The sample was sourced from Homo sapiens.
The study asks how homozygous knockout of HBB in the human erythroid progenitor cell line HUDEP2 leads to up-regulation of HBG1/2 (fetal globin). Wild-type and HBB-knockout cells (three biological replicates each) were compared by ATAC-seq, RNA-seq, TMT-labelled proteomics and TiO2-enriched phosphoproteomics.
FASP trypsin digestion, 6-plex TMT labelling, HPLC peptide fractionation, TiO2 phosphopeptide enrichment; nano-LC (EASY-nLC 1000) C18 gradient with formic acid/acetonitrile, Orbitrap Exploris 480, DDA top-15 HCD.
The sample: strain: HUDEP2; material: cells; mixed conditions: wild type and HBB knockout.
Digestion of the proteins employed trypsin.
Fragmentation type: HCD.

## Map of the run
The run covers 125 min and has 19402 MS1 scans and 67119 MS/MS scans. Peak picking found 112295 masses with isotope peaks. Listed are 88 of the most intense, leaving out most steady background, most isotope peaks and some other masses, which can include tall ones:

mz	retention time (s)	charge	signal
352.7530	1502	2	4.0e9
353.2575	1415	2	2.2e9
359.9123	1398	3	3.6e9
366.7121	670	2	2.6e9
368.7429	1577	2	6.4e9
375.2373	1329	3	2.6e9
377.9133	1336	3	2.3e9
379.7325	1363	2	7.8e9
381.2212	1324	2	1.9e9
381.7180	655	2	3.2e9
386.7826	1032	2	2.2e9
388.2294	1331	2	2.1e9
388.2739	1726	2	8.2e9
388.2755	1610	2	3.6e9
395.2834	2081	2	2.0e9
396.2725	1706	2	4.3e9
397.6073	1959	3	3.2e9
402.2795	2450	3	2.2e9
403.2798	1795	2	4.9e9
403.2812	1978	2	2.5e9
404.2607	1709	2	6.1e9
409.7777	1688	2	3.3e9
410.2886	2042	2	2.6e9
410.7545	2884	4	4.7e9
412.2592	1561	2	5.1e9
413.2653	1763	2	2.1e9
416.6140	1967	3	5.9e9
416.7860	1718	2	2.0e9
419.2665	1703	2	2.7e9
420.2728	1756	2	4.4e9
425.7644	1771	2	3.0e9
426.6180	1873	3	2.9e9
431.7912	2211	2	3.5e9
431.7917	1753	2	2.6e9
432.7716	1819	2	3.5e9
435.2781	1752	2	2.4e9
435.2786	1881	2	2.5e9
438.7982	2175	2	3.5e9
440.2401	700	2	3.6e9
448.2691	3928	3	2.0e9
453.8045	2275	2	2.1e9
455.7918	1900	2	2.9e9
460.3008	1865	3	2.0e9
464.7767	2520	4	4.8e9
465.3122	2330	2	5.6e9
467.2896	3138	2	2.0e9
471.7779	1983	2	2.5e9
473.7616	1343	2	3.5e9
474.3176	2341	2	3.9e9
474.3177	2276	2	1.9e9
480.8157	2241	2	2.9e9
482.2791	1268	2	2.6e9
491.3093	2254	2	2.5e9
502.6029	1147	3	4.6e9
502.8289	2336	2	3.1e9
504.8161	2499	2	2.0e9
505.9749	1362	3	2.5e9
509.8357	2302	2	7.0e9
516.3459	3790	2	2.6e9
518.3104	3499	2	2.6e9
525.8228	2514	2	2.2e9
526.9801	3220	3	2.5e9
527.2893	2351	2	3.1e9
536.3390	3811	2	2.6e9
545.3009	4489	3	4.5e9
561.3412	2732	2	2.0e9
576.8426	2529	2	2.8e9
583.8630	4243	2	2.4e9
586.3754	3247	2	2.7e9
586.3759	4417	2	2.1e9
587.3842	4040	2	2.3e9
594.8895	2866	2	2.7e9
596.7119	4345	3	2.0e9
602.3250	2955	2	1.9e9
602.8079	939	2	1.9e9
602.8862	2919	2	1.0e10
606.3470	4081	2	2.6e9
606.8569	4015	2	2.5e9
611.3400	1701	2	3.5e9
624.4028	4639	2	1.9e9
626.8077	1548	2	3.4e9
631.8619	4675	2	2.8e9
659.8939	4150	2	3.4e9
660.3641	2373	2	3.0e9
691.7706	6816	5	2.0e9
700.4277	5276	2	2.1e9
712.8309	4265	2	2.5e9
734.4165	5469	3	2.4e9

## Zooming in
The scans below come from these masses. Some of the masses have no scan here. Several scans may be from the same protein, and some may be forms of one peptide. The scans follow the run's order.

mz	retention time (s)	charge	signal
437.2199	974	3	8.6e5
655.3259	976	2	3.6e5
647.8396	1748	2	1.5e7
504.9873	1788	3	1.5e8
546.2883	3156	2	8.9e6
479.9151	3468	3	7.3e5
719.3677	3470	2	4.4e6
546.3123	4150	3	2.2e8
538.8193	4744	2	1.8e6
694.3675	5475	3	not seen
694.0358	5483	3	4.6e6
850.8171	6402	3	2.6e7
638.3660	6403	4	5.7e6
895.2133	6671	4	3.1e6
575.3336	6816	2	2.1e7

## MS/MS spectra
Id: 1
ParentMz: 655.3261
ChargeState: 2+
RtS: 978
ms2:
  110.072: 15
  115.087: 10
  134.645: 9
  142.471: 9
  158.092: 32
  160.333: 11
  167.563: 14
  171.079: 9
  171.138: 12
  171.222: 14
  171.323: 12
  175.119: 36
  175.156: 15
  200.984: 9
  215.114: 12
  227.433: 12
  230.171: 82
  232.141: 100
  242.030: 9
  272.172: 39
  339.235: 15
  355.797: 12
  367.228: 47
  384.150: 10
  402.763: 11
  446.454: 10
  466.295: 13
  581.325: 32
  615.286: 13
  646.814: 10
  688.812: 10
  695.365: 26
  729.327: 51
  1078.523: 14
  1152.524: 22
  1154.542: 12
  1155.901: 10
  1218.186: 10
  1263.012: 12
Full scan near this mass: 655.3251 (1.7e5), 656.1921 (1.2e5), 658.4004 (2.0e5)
Peptide candidates:
* [TMT6plex]-HVDNPNGDGR (99%)
Source protein: Egl nine homolog 1 (EGLN1, Q9GZT9) (or a close relative)
Peak annotations: 232.141 -> y2, 230.171 -> intact tag, 729.327 -> y7, 367.228 -> b1, 175.119 -> y1, 581.325 -> b3, 158.092 -> y1-NH3, 695.365 -> b4, 339.235 -> a1, 110.072 -> Imm-H, 1078.523 -> b8, 466.295 -> b2, 615.286 -> y6, 215.114 -> y2-NH3, 646.814 -> p-NH3++, 384.150 -> PNGD internal

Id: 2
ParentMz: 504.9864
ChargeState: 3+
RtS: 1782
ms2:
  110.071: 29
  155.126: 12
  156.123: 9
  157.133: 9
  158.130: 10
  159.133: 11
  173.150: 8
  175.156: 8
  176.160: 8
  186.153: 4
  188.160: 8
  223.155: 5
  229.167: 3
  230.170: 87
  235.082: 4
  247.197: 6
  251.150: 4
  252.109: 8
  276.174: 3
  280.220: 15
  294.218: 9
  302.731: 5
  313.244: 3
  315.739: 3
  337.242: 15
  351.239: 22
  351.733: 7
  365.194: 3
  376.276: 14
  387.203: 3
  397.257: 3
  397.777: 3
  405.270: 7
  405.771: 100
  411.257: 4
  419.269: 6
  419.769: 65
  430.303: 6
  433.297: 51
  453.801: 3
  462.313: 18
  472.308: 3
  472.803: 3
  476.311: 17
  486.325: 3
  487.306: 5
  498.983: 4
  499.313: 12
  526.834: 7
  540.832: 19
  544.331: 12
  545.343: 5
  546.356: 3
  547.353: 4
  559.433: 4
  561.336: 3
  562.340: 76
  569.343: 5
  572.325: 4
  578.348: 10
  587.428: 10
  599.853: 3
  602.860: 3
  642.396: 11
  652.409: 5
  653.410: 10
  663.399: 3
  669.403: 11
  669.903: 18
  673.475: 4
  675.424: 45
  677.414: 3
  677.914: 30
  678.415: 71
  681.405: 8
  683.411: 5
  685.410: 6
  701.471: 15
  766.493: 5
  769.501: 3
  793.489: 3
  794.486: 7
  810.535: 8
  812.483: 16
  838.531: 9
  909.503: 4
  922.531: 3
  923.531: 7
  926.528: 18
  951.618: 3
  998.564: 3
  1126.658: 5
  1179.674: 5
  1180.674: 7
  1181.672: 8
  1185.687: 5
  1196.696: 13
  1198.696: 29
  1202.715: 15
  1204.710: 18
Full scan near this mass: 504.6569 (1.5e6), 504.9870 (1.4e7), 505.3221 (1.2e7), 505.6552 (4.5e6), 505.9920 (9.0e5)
Peptide candidates:
* [TMT6plex]-K[TMT6plex]NHLEGK[TMT6plex] (99%)
Source protein: Bifunctional phosphoribosylaminoimidazole carboxylase/phosphoribosylaminoimidazole succinocarboxamide synthetase (PAICS, P22234)
Peak annotations: 230.170 -> intact tag, 562.340 -> y3, 419.769 -> b3++, 433.297 -> y2, 675.424 -> y4, 110.071 -> Imm-H, 351.239 -> b2++, 540.832 -> b5++, 926.528 -> y6, 476.311 -> b4++, 812.483 -> y5, 701.471 -> b2, 376.276 -> y1, 499.313 -> p-NH3+++, 544.331 -> y3-H2O, 587.428 -> b1, 838.531 -> b3, 294.218 -> b1++, 810.535 -> a3, 569.343 -> b6++, 559.433 -> a1, 909.503 -> y6-NH3, 498.983 -> p-H2O+++, 673.475 -> a2, 411.257 -> b3-NH3++, 365.194 -> NHL internal, 951.618 -> b4

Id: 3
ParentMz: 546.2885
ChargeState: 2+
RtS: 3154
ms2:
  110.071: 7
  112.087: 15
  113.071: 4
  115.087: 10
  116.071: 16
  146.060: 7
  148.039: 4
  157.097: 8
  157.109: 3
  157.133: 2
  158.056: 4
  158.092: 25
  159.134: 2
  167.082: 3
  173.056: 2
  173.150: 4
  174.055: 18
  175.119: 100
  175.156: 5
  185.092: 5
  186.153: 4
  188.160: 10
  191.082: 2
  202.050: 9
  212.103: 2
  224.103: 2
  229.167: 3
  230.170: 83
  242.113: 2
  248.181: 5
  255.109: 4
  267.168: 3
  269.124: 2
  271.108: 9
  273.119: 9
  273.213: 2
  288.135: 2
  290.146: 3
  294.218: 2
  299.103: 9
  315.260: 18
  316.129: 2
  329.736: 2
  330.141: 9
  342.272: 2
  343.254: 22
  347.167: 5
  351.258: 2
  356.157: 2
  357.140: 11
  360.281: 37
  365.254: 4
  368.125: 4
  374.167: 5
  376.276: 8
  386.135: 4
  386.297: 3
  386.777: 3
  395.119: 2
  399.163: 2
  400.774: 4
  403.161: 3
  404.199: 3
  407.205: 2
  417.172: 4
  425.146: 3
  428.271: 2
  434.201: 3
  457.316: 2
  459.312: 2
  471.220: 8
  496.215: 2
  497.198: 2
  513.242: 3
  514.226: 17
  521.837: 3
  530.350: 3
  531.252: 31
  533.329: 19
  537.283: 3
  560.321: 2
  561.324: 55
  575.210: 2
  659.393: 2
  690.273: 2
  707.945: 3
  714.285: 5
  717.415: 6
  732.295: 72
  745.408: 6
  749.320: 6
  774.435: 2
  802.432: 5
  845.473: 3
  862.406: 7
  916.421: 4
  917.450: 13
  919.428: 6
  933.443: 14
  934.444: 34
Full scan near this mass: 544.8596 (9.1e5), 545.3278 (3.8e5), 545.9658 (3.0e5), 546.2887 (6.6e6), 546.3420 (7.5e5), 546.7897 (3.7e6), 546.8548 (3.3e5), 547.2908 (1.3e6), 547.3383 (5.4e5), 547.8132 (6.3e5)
Peptide candidates:
* [TMT6plex]-LW[Dioxidation]PSGDR (90%)
Source protein: Bifunctional phosphoribosylaminoimidazole carboxylase/phosphoribosylaminoimidazole succinocarboxamide synthetase (PAICS, P22234)
Peak annotations: 175.119 -> y1, 230.170 -> intact tag, 732.295 -> y6-NH3, 561.324 -> b2, 531.252 -> y5, 158.092 -> y1-NH3, 343.254 -> b1, 533.329 -> a2, 315.260 -> a1, 514.226 -> y5-NH3, 112.087 -> Imm-R-NH3, 917.450 -> b6, 357.140 -> PSGD internal, 330.141 -> y3-NH3, 273.119 -> y2-NH3, 157.097 -> PS-CO internal, 745.408 -> b4, 749.320 -> y6, 717.415 -> a4, 802.432 -> b5, 185.092 -> PS internal, 347.167 -> y3, 417.172 -> y4-NH3, 167.082 -> PS-H2O internal, 434.201 -> y4, 157.109 -> y1-H2O, 290.146 -> y2, 513.242 -> y5-H2O, 537.283 -> p-H2O++, 403.161 -> W[Dioxidation]PS internal, 242.113 -> PSG internal, 774.435 -> a5, 173.056 -> GD internal, 288.135 -> W[Dioxidation]P-CO internal, 316.129 -> W[Dioxidation]P internal, 224.103 -> PSG-H2O internal

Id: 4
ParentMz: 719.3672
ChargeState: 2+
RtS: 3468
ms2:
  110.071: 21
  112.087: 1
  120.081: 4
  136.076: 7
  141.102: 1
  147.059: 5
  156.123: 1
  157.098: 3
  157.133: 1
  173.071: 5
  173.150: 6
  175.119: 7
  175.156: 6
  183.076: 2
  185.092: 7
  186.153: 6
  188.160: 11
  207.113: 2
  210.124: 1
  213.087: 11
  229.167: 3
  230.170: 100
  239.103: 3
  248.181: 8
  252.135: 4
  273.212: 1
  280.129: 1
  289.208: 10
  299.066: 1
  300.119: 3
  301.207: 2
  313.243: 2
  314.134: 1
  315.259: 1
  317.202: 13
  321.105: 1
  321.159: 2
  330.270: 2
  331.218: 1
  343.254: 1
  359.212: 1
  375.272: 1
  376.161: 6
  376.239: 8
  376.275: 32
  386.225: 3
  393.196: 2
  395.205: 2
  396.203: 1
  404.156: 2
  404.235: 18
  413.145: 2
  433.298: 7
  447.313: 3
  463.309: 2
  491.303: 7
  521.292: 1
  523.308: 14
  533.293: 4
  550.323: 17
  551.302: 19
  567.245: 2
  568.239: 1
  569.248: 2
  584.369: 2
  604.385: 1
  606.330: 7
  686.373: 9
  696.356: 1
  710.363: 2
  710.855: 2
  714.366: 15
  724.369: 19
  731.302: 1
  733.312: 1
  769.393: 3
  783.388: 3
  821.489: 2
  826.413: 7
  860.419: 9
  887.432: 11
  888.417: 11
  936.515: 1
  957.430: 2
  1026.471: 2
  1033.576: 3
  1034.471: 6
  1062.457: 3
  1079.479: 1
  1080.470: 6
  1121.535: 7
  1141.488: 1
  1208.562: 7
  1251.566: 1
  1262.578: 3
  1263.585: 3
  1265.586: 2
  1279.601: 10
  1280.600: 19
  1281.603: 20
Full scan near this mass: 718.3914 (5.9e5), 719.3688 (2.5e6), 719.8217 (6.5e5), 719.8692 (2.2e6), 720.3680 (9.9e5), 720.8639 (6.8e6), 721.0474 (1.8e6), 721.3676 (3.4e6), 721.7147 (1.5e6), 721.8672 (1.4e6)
Peptide candidates:
* [+229.1629]-SSFYC[+71.0371]C[+71.0371]K[+229.1629] (90%)
Source protein: Egl nine homolog 1 (EGLN1, Q9GZT9)
Peak annotations: 230.170 -> intact tag, 376.275 -> y1, 551.302 -> b3, 724.369 -> y3, 404.235 -> b2, 550.323 -> y2, 714.366 -> b4, 523.308 -> a3, 317.202 -> b1, 887.432 -> y4, 888.417 -> b5, 289.208 -> a1, 686.373 -> a4, 860.419 -> a5, 376.239 -> a2, 136.076 -> Imm-Y, 1121.535 -> y6, 1034.471 -> a6, 533.293 -> b3-H2O, 120.081 -> Imm-F, 386.225 -> b2-H2O, 1062.457 -> b6, 710.363 -> p-H2O++, 710.855 -> p-NH3++, 696.356 -> b4-H2O

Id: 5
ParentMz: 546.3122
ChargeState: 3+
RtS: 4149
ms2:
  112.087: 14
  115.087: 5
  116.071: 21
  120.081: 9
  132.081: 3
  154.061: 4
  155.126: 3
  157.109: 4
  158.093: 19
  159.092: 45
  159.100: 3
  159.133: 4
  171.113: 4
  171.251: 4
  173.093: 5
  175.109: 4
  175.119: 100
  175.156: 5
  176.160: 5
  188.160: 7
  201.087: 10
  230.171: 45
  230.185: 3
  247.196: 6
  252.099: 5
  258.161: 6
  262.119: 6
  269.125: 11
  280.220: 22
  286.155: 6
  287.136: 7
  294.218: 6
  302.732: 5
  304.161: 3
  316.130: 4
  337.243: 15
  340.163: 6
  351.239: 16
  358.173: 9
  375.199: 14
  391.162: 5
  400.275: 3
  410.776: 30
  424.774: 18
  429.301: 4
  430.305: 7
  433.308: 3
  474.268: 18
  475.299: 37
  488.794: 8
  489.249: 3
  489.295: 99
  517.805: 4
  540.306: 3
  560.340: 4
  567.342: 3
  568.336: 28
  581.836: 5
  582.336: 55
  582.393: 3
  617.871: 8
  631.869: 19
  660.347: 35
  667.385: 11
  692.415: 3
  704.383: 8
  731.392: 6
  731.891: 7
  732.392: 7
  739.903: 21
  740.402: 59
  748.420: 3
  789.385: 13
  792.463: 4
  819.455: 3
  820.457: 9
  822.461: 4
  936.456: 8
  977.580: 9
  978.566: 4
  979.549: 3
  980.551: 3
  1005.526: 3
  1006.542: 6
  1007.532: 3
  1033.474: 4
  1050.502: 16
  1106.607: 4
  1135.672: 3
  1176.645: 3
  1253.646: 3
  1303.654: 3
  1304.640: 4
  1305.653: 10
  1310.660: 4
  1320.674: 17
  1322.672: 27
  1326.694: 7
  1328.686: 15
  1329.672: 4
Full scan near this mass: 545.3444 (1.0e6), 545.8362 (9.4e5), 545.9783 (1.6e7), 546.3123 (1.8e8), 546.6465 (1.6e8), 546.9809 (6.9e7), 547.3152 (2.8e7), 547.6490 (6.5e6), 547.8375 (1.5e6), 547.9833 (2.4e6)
Peptide candidates:
* [TMT6plex]-K[TMT6plex]NFEWVAER (99%)
Source protein: Bifunctional phosphoribosylaminoimidazole carboxylase/phosphoribosylaminoimidazole succinocarboxamide synthetase (PAICS, P22234)
Peak annotations: 175.119 -> y1, 489.295 -> b4++, 582.336 -> b5++, 159.092 -> Imm-W, 230.171 -> intact tag, 660.347 -> y5, 158.093 -> y1-NH3, 631.869 -> b6++, 424.774 -> b3++, 474.268 -> y4, 351.239 -> b2++, 1050.502 -> y8, 112.087 -> Imm-R-NH3, 375.199 -> y3, 789.385 -> y6, 667.385 -> b7++, 201.087 -> AE internal, 977.580 -> b4, 120.081 -> Imm-F, 358.173 -> y3-NH3, 936.456 -> y7, 287.136 -> y2-NH3, 294.218 -> b1++, 258.161 -> WV-CO internal, 286.155 -> WV internal, 262.119 -> NF internal, 173.093 -> AE-CO internal, 391.162 -> NFE internal, 1033.474 -> y8-NH3, 316.130 -> EW internal, 171.113 -> VA internal, 157.109 -> y1-H2O, 540.306 -> p-H2O+++, 304.161 -> y2

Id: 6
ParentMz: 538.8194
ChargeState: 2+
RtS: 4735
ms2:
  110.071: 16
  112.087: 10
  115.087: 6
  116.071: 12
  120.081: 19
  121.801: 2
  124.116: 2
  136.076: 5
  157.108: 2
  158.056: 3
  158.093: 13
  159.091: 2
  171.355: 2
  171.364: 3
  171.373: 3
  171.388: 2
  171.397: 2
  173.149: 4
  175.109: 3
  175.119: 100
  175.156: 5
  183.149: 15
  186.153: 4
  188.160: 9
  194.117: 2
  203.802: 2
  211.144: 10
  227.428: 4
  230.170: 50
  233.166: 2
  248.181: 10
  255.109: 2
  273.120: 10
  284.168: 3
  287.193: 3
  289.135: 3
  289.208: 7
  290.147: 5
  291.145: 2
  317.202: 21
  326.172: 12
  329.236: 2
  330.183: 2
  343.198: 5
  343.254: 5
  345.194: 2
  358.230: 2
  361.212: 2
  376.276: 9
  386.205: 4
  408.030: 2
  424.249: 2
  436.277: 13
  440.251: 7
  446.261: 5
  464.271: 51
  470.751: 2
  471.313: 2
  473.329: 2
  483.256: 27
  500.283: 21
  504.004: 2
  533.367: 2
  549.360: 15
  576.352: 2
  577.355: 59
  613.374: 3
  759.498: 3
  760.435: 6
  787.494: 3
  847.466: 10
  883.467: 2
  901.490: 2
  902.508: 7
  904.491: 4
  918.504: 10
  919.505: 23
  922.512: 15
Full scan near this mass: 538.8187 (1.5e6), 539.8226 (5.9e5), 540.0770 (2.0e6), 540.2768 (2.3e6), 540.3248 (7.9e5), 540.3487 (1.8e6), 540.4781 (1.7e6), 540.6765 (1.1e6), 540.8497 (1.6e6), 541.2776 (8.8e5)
Peptide candidates:
* [TMT6plex]-SFLPLDR (90%)
Source protein: Acyl-CoA dehydrogenase family member 10 (ACAD10, Q6JQN1)
Peak annotations: 175.119 -> y1, 577.355 -> b3, 464.271 -> b2, 230.170 -> intact tag, 483.256 -> y4-NH3, 500.283 -> y4, 317.202 -> b1, 120.081 -> Imm-F, 183.149 -> LP-CO internal, 549.360 -> a3, 158.093 -> y1-NH3, 436.277 -> a2, 326.172 -> PLD internal, 112.087 -> Imm-R-NH3, 273.120 -> y2-NH3, 211.144 -> LP internal, 289.208 -> a1, 760.435 -> y6, 290.147 -> y2, 446.261 -> b2-H2O, 386.205 -> y3-NH3, 759.498 -> a5, 613.374 -> y5, 787.494 -> b5, 157.108 -> y1-H2O

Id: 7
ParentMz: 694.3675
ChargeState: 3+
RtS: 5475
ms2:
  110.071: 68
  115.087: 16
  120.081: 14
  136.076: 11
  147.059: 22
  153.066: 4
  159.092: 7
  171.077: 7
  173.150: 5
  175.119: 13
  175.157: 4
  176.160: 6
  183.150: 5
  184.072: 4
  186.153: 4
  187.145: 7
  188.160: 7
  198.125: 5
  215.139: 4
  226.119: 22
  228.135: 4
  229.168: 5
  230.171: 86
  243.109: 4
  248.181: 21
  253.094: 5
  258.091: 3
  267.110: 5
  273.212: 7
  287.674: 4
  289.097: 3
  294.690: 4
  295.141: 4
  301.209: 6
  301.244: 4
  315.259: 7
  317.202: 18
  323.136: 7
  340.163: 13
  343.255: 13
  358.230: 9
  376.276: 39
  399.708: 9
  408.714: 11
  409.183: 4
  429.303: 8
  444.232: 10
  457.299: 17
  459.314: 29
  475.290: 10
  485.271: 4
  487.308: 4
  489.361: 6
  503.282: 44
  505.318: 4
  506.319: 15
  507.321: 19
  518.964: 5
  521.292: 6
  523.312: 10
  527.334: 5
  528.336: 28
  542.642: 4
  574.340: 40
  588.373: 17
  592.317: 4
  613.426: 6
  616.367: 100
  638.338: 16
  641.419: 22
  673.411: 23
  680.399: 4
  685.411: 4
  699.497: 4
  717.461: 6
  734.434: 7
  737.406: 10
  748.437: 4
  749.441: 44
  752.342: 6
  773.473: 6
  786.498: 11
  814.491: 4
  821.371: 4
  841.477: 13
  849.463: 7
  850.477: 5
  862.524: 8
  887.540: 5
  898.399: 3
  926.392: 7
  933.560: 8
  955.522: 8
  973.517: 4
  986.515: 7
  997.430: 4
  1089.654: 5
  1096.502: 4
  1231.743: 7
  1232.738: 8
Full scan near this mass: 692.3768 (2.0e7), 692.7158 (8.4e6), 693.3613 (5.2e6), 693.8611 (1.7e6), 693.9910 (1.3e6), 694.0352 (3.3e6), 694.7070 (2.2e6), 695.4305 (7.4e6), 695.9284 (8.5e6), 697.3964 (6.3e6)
Peptide candidates:
* [+229.1629]-SWLPQNC[+71.0371]TLVDM[+15.9949]K[+229.1629] via the M+1 peak (60%)
* [+229.1629]-SWLPQN[+0.9840]C[+71.0371]TLVDM[+15.9949]K[+229.1629] (30%)
Either deamidation, or the instrument picked a heavier isotope.
Source protein: Bifunctional phosphoribosylaminoimidazole carboxylase/phosphoribosylaminoimidazole succinocarboxamide synthetase (PAICS, P22234)
Peak annotations, assuming the first: 616.367 -> b3, 230.171 -> intact tag, 503.282 -> b2, 574.340 -> y3-CH4SO, 376.276 -> y1, 459.314 -> y2-CH4SO, 673.411 -> y4-CH4SO, 317.202 -> b1, 588.373 -> a3, 638.338 -> y3, 340.163 -> PQN internal, 841.477 -> b5, 786.498 -> y5-CH4SO, 737.406 -> y4, 523.312 -> y2, 475.290 -> a2, 955.522 -> b6, 159.092 -> Imm-W, 887.540 -> y6-CH4SO, 485.271 -> b2-H2O

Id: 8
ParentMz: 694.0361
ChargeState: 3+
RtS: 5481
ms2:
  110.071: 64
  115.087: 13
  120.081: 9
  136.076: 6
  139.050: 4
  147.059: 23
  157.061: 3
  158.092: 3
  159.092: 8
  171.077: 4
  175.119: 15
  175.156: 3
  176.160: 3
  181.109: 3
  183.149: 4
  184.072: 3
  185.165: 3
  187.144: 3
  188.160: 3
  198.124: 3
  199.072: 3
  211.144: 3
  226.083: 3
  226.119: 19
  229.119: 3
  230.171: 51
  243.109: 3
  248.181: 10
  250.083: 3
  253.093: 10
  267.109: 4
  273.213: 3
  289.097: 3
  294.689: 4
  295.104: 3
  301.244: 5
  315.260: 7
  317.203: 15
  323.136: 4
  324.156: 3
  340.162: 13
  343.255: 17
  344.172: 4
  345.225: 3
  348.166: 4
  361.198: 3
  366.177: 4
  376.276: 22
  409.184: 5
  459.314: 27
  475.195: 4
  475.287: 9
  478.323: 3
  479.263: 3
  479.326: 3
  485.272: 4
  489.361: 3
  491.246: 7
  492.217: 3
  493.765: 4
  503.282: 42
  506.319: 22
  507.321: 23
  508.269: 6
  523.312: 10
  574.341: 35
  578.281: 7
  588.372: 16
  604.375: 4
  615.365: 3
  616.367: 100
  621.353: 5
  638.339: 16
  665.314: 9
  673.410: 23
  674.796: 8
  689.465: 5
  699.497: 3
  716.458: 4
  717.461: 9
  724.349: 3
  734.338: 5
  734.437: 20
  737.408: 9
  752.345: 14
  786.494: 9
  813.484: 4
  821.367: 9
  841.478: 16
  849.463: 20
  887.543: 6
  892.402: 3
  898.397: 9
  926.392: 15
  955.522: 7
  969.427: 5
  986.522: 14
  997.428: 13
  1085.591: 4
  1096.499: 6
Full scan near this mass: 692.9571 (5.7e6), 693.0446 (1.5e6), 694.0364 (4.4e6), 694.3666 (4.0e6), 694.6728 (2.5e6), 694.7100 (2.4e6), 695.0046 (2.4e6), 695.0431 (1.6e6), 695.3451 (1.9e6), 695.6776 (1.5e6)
Peptide candidates:
* [+229.1629]-SWLPQNC[+71.0371]TLVDM[+15.9949]K[+229.1629] (90%)
Source protein: Bifunctional phosphoribosylaminoimidazole carboxylase/phosphoribosylaminoimidazole succinocarboxamide synthetase (PAICS, P22234)
Peak annotations: 616.367 -> b3, 230.171 -> intact tag, 503.282 -> b2, 574.341 -> y3-CH4SO, 459.314 -> y2-CH4SO, 673.410 -> y4-CH4SO, 376.276 -> y1, 588.372 -> a3, 638.339 -> y3, 841.478 -> b5, 317.203 -> b1, 340.162 -> PQN internal, 523.312 -> y2, 737.408 -> y4, 786.494 -> y5-CH4SO, 475.287 -> a2, 159.092 -> Imm-W, 955.522 -> b6, 887.543 -> y6-CH4SO, 813.484 -> a5, 485.272 -> b2-H2O

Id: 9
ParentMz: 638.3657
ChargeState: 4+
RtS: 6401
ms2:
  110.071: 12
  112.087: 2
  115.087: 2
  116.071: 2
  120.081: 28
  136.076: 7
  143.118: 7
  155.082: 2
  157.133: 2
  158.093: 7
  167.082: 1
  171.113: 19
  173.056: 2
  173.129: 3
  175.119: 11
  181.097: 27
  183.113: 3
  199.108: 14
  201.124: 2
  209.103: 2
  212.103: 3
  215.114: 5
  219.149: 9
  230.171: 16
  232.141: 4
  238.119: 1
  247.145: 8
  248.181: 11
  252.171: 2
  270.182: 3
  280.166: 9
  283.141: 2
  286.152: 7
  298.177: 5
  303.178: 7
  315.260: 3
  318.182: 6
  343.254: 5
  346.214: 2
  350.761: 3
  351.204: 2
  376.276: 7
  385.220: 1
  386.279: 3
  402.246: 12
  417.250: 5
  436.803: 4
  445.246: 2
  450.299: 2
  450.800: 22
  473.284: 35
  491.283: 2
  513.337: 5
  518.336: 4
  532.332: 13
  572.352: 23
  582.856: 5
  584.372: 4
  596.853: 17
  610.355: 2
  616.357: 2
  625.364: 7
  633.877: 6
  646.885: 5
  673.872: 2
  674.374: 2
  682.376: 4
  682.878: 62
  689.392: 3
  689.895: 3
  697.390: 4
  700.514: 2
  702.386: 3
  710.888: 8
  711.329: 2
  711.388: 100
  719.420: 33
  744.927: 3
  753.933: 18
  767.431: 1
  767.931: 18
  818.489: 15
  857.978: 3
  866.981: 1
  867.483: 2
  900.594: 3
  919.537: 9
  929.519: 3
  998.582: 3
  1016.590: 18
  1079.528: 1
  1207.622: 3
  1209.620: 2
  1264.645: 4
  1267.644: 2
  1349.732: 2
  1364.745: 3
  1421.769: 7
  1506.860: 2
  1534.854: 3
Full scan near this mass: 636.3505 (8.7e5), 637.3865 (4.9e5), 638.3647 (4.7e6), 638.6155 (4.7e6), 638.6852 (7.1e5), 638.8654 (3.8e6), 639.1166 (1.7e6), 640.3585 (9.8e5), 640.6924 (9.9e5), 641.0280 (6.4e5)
Peptide candidates:
* [TMT6plex]-IK[TMT6plex]AEYEGDGIPTVFVAVAGR (99%)
Source protein: Bifunctional phosphoribosylaminoimidazole carboxylase/phosphoribosylaminoimidazole succinocarboxamide synthetase (PAICS, P22234)
Peak annotations: 711.388 -> b9++, 682.878 -> b8++, 473.284 -> y5, 719.420 -> y7, 120.081 -> Imm-F, 181.097 -> PT-H2O internal, 572.352 -> y6, 450.800 -> b4++, 171.113 -> GI internal, 767.931 -> b10++, 1016.590 -> y10, 596.853 -> b6++, 230.171 -> intact tag, 818.489 -> y8, 199.108 -> PT internal, 532.332 -> b5++, 402.246 -> y4, 175.119 -> y1, 280.166 -> PTV-H2O internal, 919.537 -> y9, 219.149 -> VF-CO internal, 247.145 -> VF internal, 1421.769 -> b9, 625.364 -> b7++, 303.178 -> y3, 158.093 -> y1-NH3, 136.076 -> Imm-Y, 286.152 -> y3-NH3, 143.118 -> GI-CO internal, 318.182 -> FVA internal, 417.250 -> VFVA internal, 298.177 -> PTV internal, 215.114 -> y2-NH3, 343.254 -> b1, 232.141 -> y2, 350.761 -> b2++, 270.182 -> VAV internal, 857.978 -> b12-H2O++, 998.582 -> y10-H2O, 386.279 -> b3++, 1364.745 -> b8, 183.113 -> TV-H2O internal, 900.594 -> b4, 1534.854 -> b10, 173.129 -> TV-CO internal, 315.260 -> a1, 674.374 -> b8-H2O++ isotope, 112.087 -> Imm-R-NH3, 173.056 -> GD internal, 673.872 -> b8-H2O++, 700.514 -> b2, 445.246 -> PTVF internal, 867.483 -> b12++ isotope, 346.214 -> VFV internal, 616.357 -> b7-H2O++, 1506.860 -> a10, 201.124 -> TV internal, 385.220 -> y4-NH3, 866.981 -> b12++

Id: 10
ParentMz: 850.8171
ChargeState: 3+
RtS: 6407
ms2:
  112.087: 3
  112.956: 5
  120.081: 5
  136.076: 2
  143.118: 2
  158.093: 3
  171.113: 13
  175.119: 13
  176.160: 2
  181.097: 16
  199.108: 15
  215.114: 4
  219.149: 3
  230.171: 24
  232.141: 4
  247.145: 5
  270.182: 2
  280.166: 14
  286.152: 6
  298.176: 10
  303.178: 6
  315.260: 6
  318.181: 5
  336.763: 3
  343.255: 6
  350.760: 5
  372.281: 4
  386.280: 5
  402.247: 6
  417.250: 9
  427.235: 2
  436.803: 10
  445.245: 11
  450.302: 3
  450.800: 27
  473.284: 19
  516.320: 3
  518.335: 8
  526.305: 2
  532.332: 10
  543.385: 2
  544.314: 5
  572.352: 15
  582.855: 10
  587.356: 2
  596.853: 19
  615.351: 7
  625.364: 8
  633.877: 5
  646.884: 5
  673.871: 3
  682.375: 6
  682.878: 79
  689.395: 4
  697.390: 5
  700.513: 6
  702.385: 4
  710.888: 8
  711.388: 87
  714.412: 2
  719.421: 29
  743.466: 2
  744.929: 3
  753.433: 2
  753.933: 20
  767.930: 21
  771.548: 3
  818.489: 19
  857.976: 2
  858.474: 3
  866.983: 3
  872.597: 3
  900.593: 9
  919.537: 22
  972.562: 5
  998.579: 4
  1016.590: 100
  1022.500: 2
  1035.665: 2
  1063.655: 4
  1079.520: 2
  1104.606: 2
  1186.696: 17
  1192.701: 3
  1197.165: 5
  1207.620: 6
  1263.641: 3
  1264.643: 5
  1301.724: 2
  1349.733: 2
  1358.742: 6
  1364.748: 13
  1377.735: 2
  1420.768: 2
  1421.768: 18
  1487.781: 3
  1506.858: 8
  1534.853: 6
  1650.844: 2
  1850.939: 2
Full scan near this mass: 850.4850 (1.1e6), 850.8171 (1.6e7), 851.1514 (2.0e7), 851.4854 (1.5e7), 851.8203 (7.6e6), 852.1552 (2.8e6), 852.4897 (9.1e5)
Same neutral mass as scan 9, in a different charge state and at about the same time. The peaks in common include that scan's y3, y4, y5, y6, y7, y8, y9 and y10.
Peptide candidates:
* [TMT6plex]-IK[TMT6plex]AEYEGDGIPTVFVAVAGR (99%)
Source protein: Bifunctional phosphoribosylaminoimidazole carboxylase/phosphoribosylaminoimidazole succinocarboxamide synthetase (PAICS, P22234)
Peak annotations: 1016.590 -> y10, 711.388 -> b9++, 682.878 -> b8++, 719.421 -> y7, 450.800 -> b4++, 230.171 -> intact tag, 919.537 -> y9, 767.930 -> b10++, 596.853 -> b6++, 473.284 -> y5, 818.489 -> y8, 1421.768 -> b9, 1186.696 -> y12, 181.097 -> PT-H2O internal, 572.352 -> y6, 199.108 -> PT internal, 280.166 -> PTV-H2O internal, 1364.748 -> b8, 175.119 -> y1, 171.113 -> GI internal, 445.245 -> PTVF internal, 532.332 -> b5++, 298.176 -> PTV internal, 417.250 -> VFVA internal, 900.593 -> b4, 1506.858 -> a10, 625.364 -> b7++, 615.351 -> PTVFVA internal, 343.255 -> b1, 700.513 -> b2, 1358.742 -> y14, 303.178 -> y3, 315.260 -> a1, 1534.853 -> b10, 286.152 -> y3-NH3, 402.247 -> y4, 120.081 -> Imm-F, 247.145 -> VF internal, 318.181 -> FVA internal, 544.314 -> PTVFV internal, 350.760 -> b2++, 386.280 -> b3++, 998.579 -> y10-H2O, 232.141 -> y2, 215.114 -> y2-NH3, 1063.655 -> b5, 219.149 -> VF-CO internal, 158.093 -> y1-NH3, 771.548 -> b3, 866.983 -> b12++, 858.474 -> b12-NH3++, 1192.701 -> b6, 673.871 -> b8-H2O++, 1487.781 -> y15, 112.087 -> Imm-R-NH3, 872.597 -> a4, 270.182 -> VAV internal, 143.118 -> GI-CO internal, 1104.606 -> y19++, 1850.939 -> y18, 136.076 -> Imm-Y, 1301.724 -> y13, 1650.844 -> y16, 857.976 -> b12-H2O++, 1035.665 -> a5

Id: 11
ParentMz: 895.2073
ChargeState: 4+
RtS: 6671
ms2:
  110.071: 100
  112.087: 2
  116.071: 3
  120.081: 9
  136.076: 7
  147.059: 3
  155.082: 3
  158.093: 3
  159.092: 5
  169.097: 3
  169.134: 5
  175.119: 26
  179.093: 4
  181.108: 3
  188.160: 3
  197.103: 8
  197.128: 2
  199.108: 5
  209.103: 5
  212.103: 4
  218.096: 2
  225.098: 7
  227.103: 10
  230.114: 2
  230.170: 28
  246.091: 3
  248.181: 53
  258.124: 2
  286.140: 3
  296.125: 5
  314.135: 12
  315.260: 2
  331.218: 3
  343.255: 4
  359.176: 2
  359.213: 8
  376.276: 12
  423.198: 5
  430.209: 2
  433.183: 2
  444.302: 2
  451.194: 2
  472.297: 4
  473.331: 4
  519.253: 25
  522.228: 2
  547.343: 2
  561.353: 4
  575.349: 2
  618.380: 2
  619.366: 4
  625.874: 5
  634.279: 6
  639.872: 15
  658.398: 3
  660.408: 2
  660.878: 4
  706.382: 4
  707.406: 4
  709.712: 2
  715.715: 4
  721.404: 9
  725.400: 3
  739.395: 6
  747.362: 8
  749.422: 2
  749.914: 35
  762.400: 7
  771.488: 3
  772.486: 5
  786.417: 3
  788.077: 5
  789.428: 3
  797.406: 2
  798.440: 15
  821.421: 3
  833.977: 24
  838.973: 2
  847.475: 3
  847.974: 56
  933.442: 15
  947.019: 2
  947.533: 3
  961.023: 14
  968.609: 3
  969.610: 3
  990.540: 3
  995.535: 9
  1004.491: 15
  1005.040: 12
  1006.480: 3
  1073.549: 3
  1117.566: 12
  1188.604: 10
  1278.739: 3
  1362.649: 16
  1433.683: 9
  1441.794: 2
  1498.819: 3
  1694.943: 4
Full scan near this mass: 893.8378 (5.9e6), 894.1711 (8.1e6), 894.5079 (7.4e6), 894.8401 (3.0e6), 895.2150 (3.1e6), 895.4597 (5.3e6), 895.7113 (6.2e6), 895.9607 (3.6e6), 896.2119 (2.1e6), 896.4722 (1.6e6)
Peptide candidates:
* [+229.1629]-AREIFTSLEYGPVPESHAC[+71.0371]ALAWLDTQDR via the M+2 peak (90%)
Source protein: Aldehyde dehydrogenase family 16 member A1 (ALDH16A1, Q8IZ83)
Peak annotations: 110.071 -> Imm-H, 230.170 -> intact tag, 175.119 -> y1, 519.253 -> y4, 1362.649 -> y11, 933.442 -> y7, 1117.566 -> y9, 314.135 -> PES internal, 1188.604 -> y10, 1433.683 -> y12, 120.081 -> Imm-F, 747.362 -> y6, 136.076 -> Imm-Y, 634.279 -> y5, 296.125 -> PES-H2O internal, 159.092 -> Imm-W, 158.093 -> y1-NH3, 451.194 -> PESH internal, 522.228 -> PESHA internal, 430.209 -> AC[+71.0371]AL internal, 112.087 -> Imm-R-NH3, 359.176 -> C[+71.0371]AL internal

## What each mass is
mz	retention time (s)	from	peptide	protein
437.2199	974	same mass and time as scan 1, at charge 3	[TMT6plex]-HVDNPNGDGR	EGLN1 (or a close relative)
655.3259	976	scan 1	[TMT6plex]-HVDNPNGDGR	EGLN1 (or a close relative)
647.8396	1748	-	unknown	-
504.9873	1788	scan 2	[TMT6plex]-K[TMT6plex]NHLEGK[TMT6plex]	PAICS
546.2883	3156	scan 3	[TMT6plex]-LW[Dioxidation]PSGDR	PAICS
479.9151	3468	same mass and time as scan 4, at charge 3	[+229.1629]-SSFYC[+71.0371]C[+71.0371]K[+229.1629]	EGLN1
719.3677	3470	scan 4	[+229.1629]-SSFYC[+71.0371]C[+71.0371]K[+229.1629]	EGLN1
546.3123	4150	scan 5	[TMT6plex]-K[TMT6plex]NFEWVAER	PAICS
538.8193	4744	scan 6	[TMT6plex]-SFLPLDR	ACAD10
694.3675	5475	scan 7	[+229.1629]-SWLPQNC[+71.0371]TLVDM[+15.9949]K[+229.1629] via the M+1 peak (uncertain)	PAICS
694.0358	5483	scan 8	[+229.1629]-SWLPQNC[+71.0371]TLVDM[+15.9949]K[+229.1629]	PAICS
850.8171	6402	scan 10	[TMT6plex]-IK[TMT6plex]AEYEGDGIPTVFVAVAGR	PAICS
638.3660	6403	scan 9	[TMT6plex]-IK[TMT6plex]AEYEGDGIPTVFVAVAGR	PAICS
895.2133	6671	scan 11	[+229.1629]-AREIFTSLEYGPVPESHAC[+71.0371]ALAWLDTQDR via the M+2 peak	ALDH16A1
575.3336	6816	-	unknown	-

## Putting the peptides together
- Scans 1 and 4: 2 peptides of Egl nine homolog 1 (EGLN1, Q9GZT9). These scans cover residues 38-44 and 313-322 of its 426 residues. 1 of the peptides could also come from a close relative.
- Scans 2, 3, 5, 7, 8, 9 and 10: 5 peptides of Bifunctional phosphoribosylaminoimidazole carboxylase/phosphoribosylaminoimidazole succinocarboxamide synthetase (PAICS, P22234). These scans cover residues 47-53, 179-191, 216-222, 247-255 and 312-331 of its 425 residues.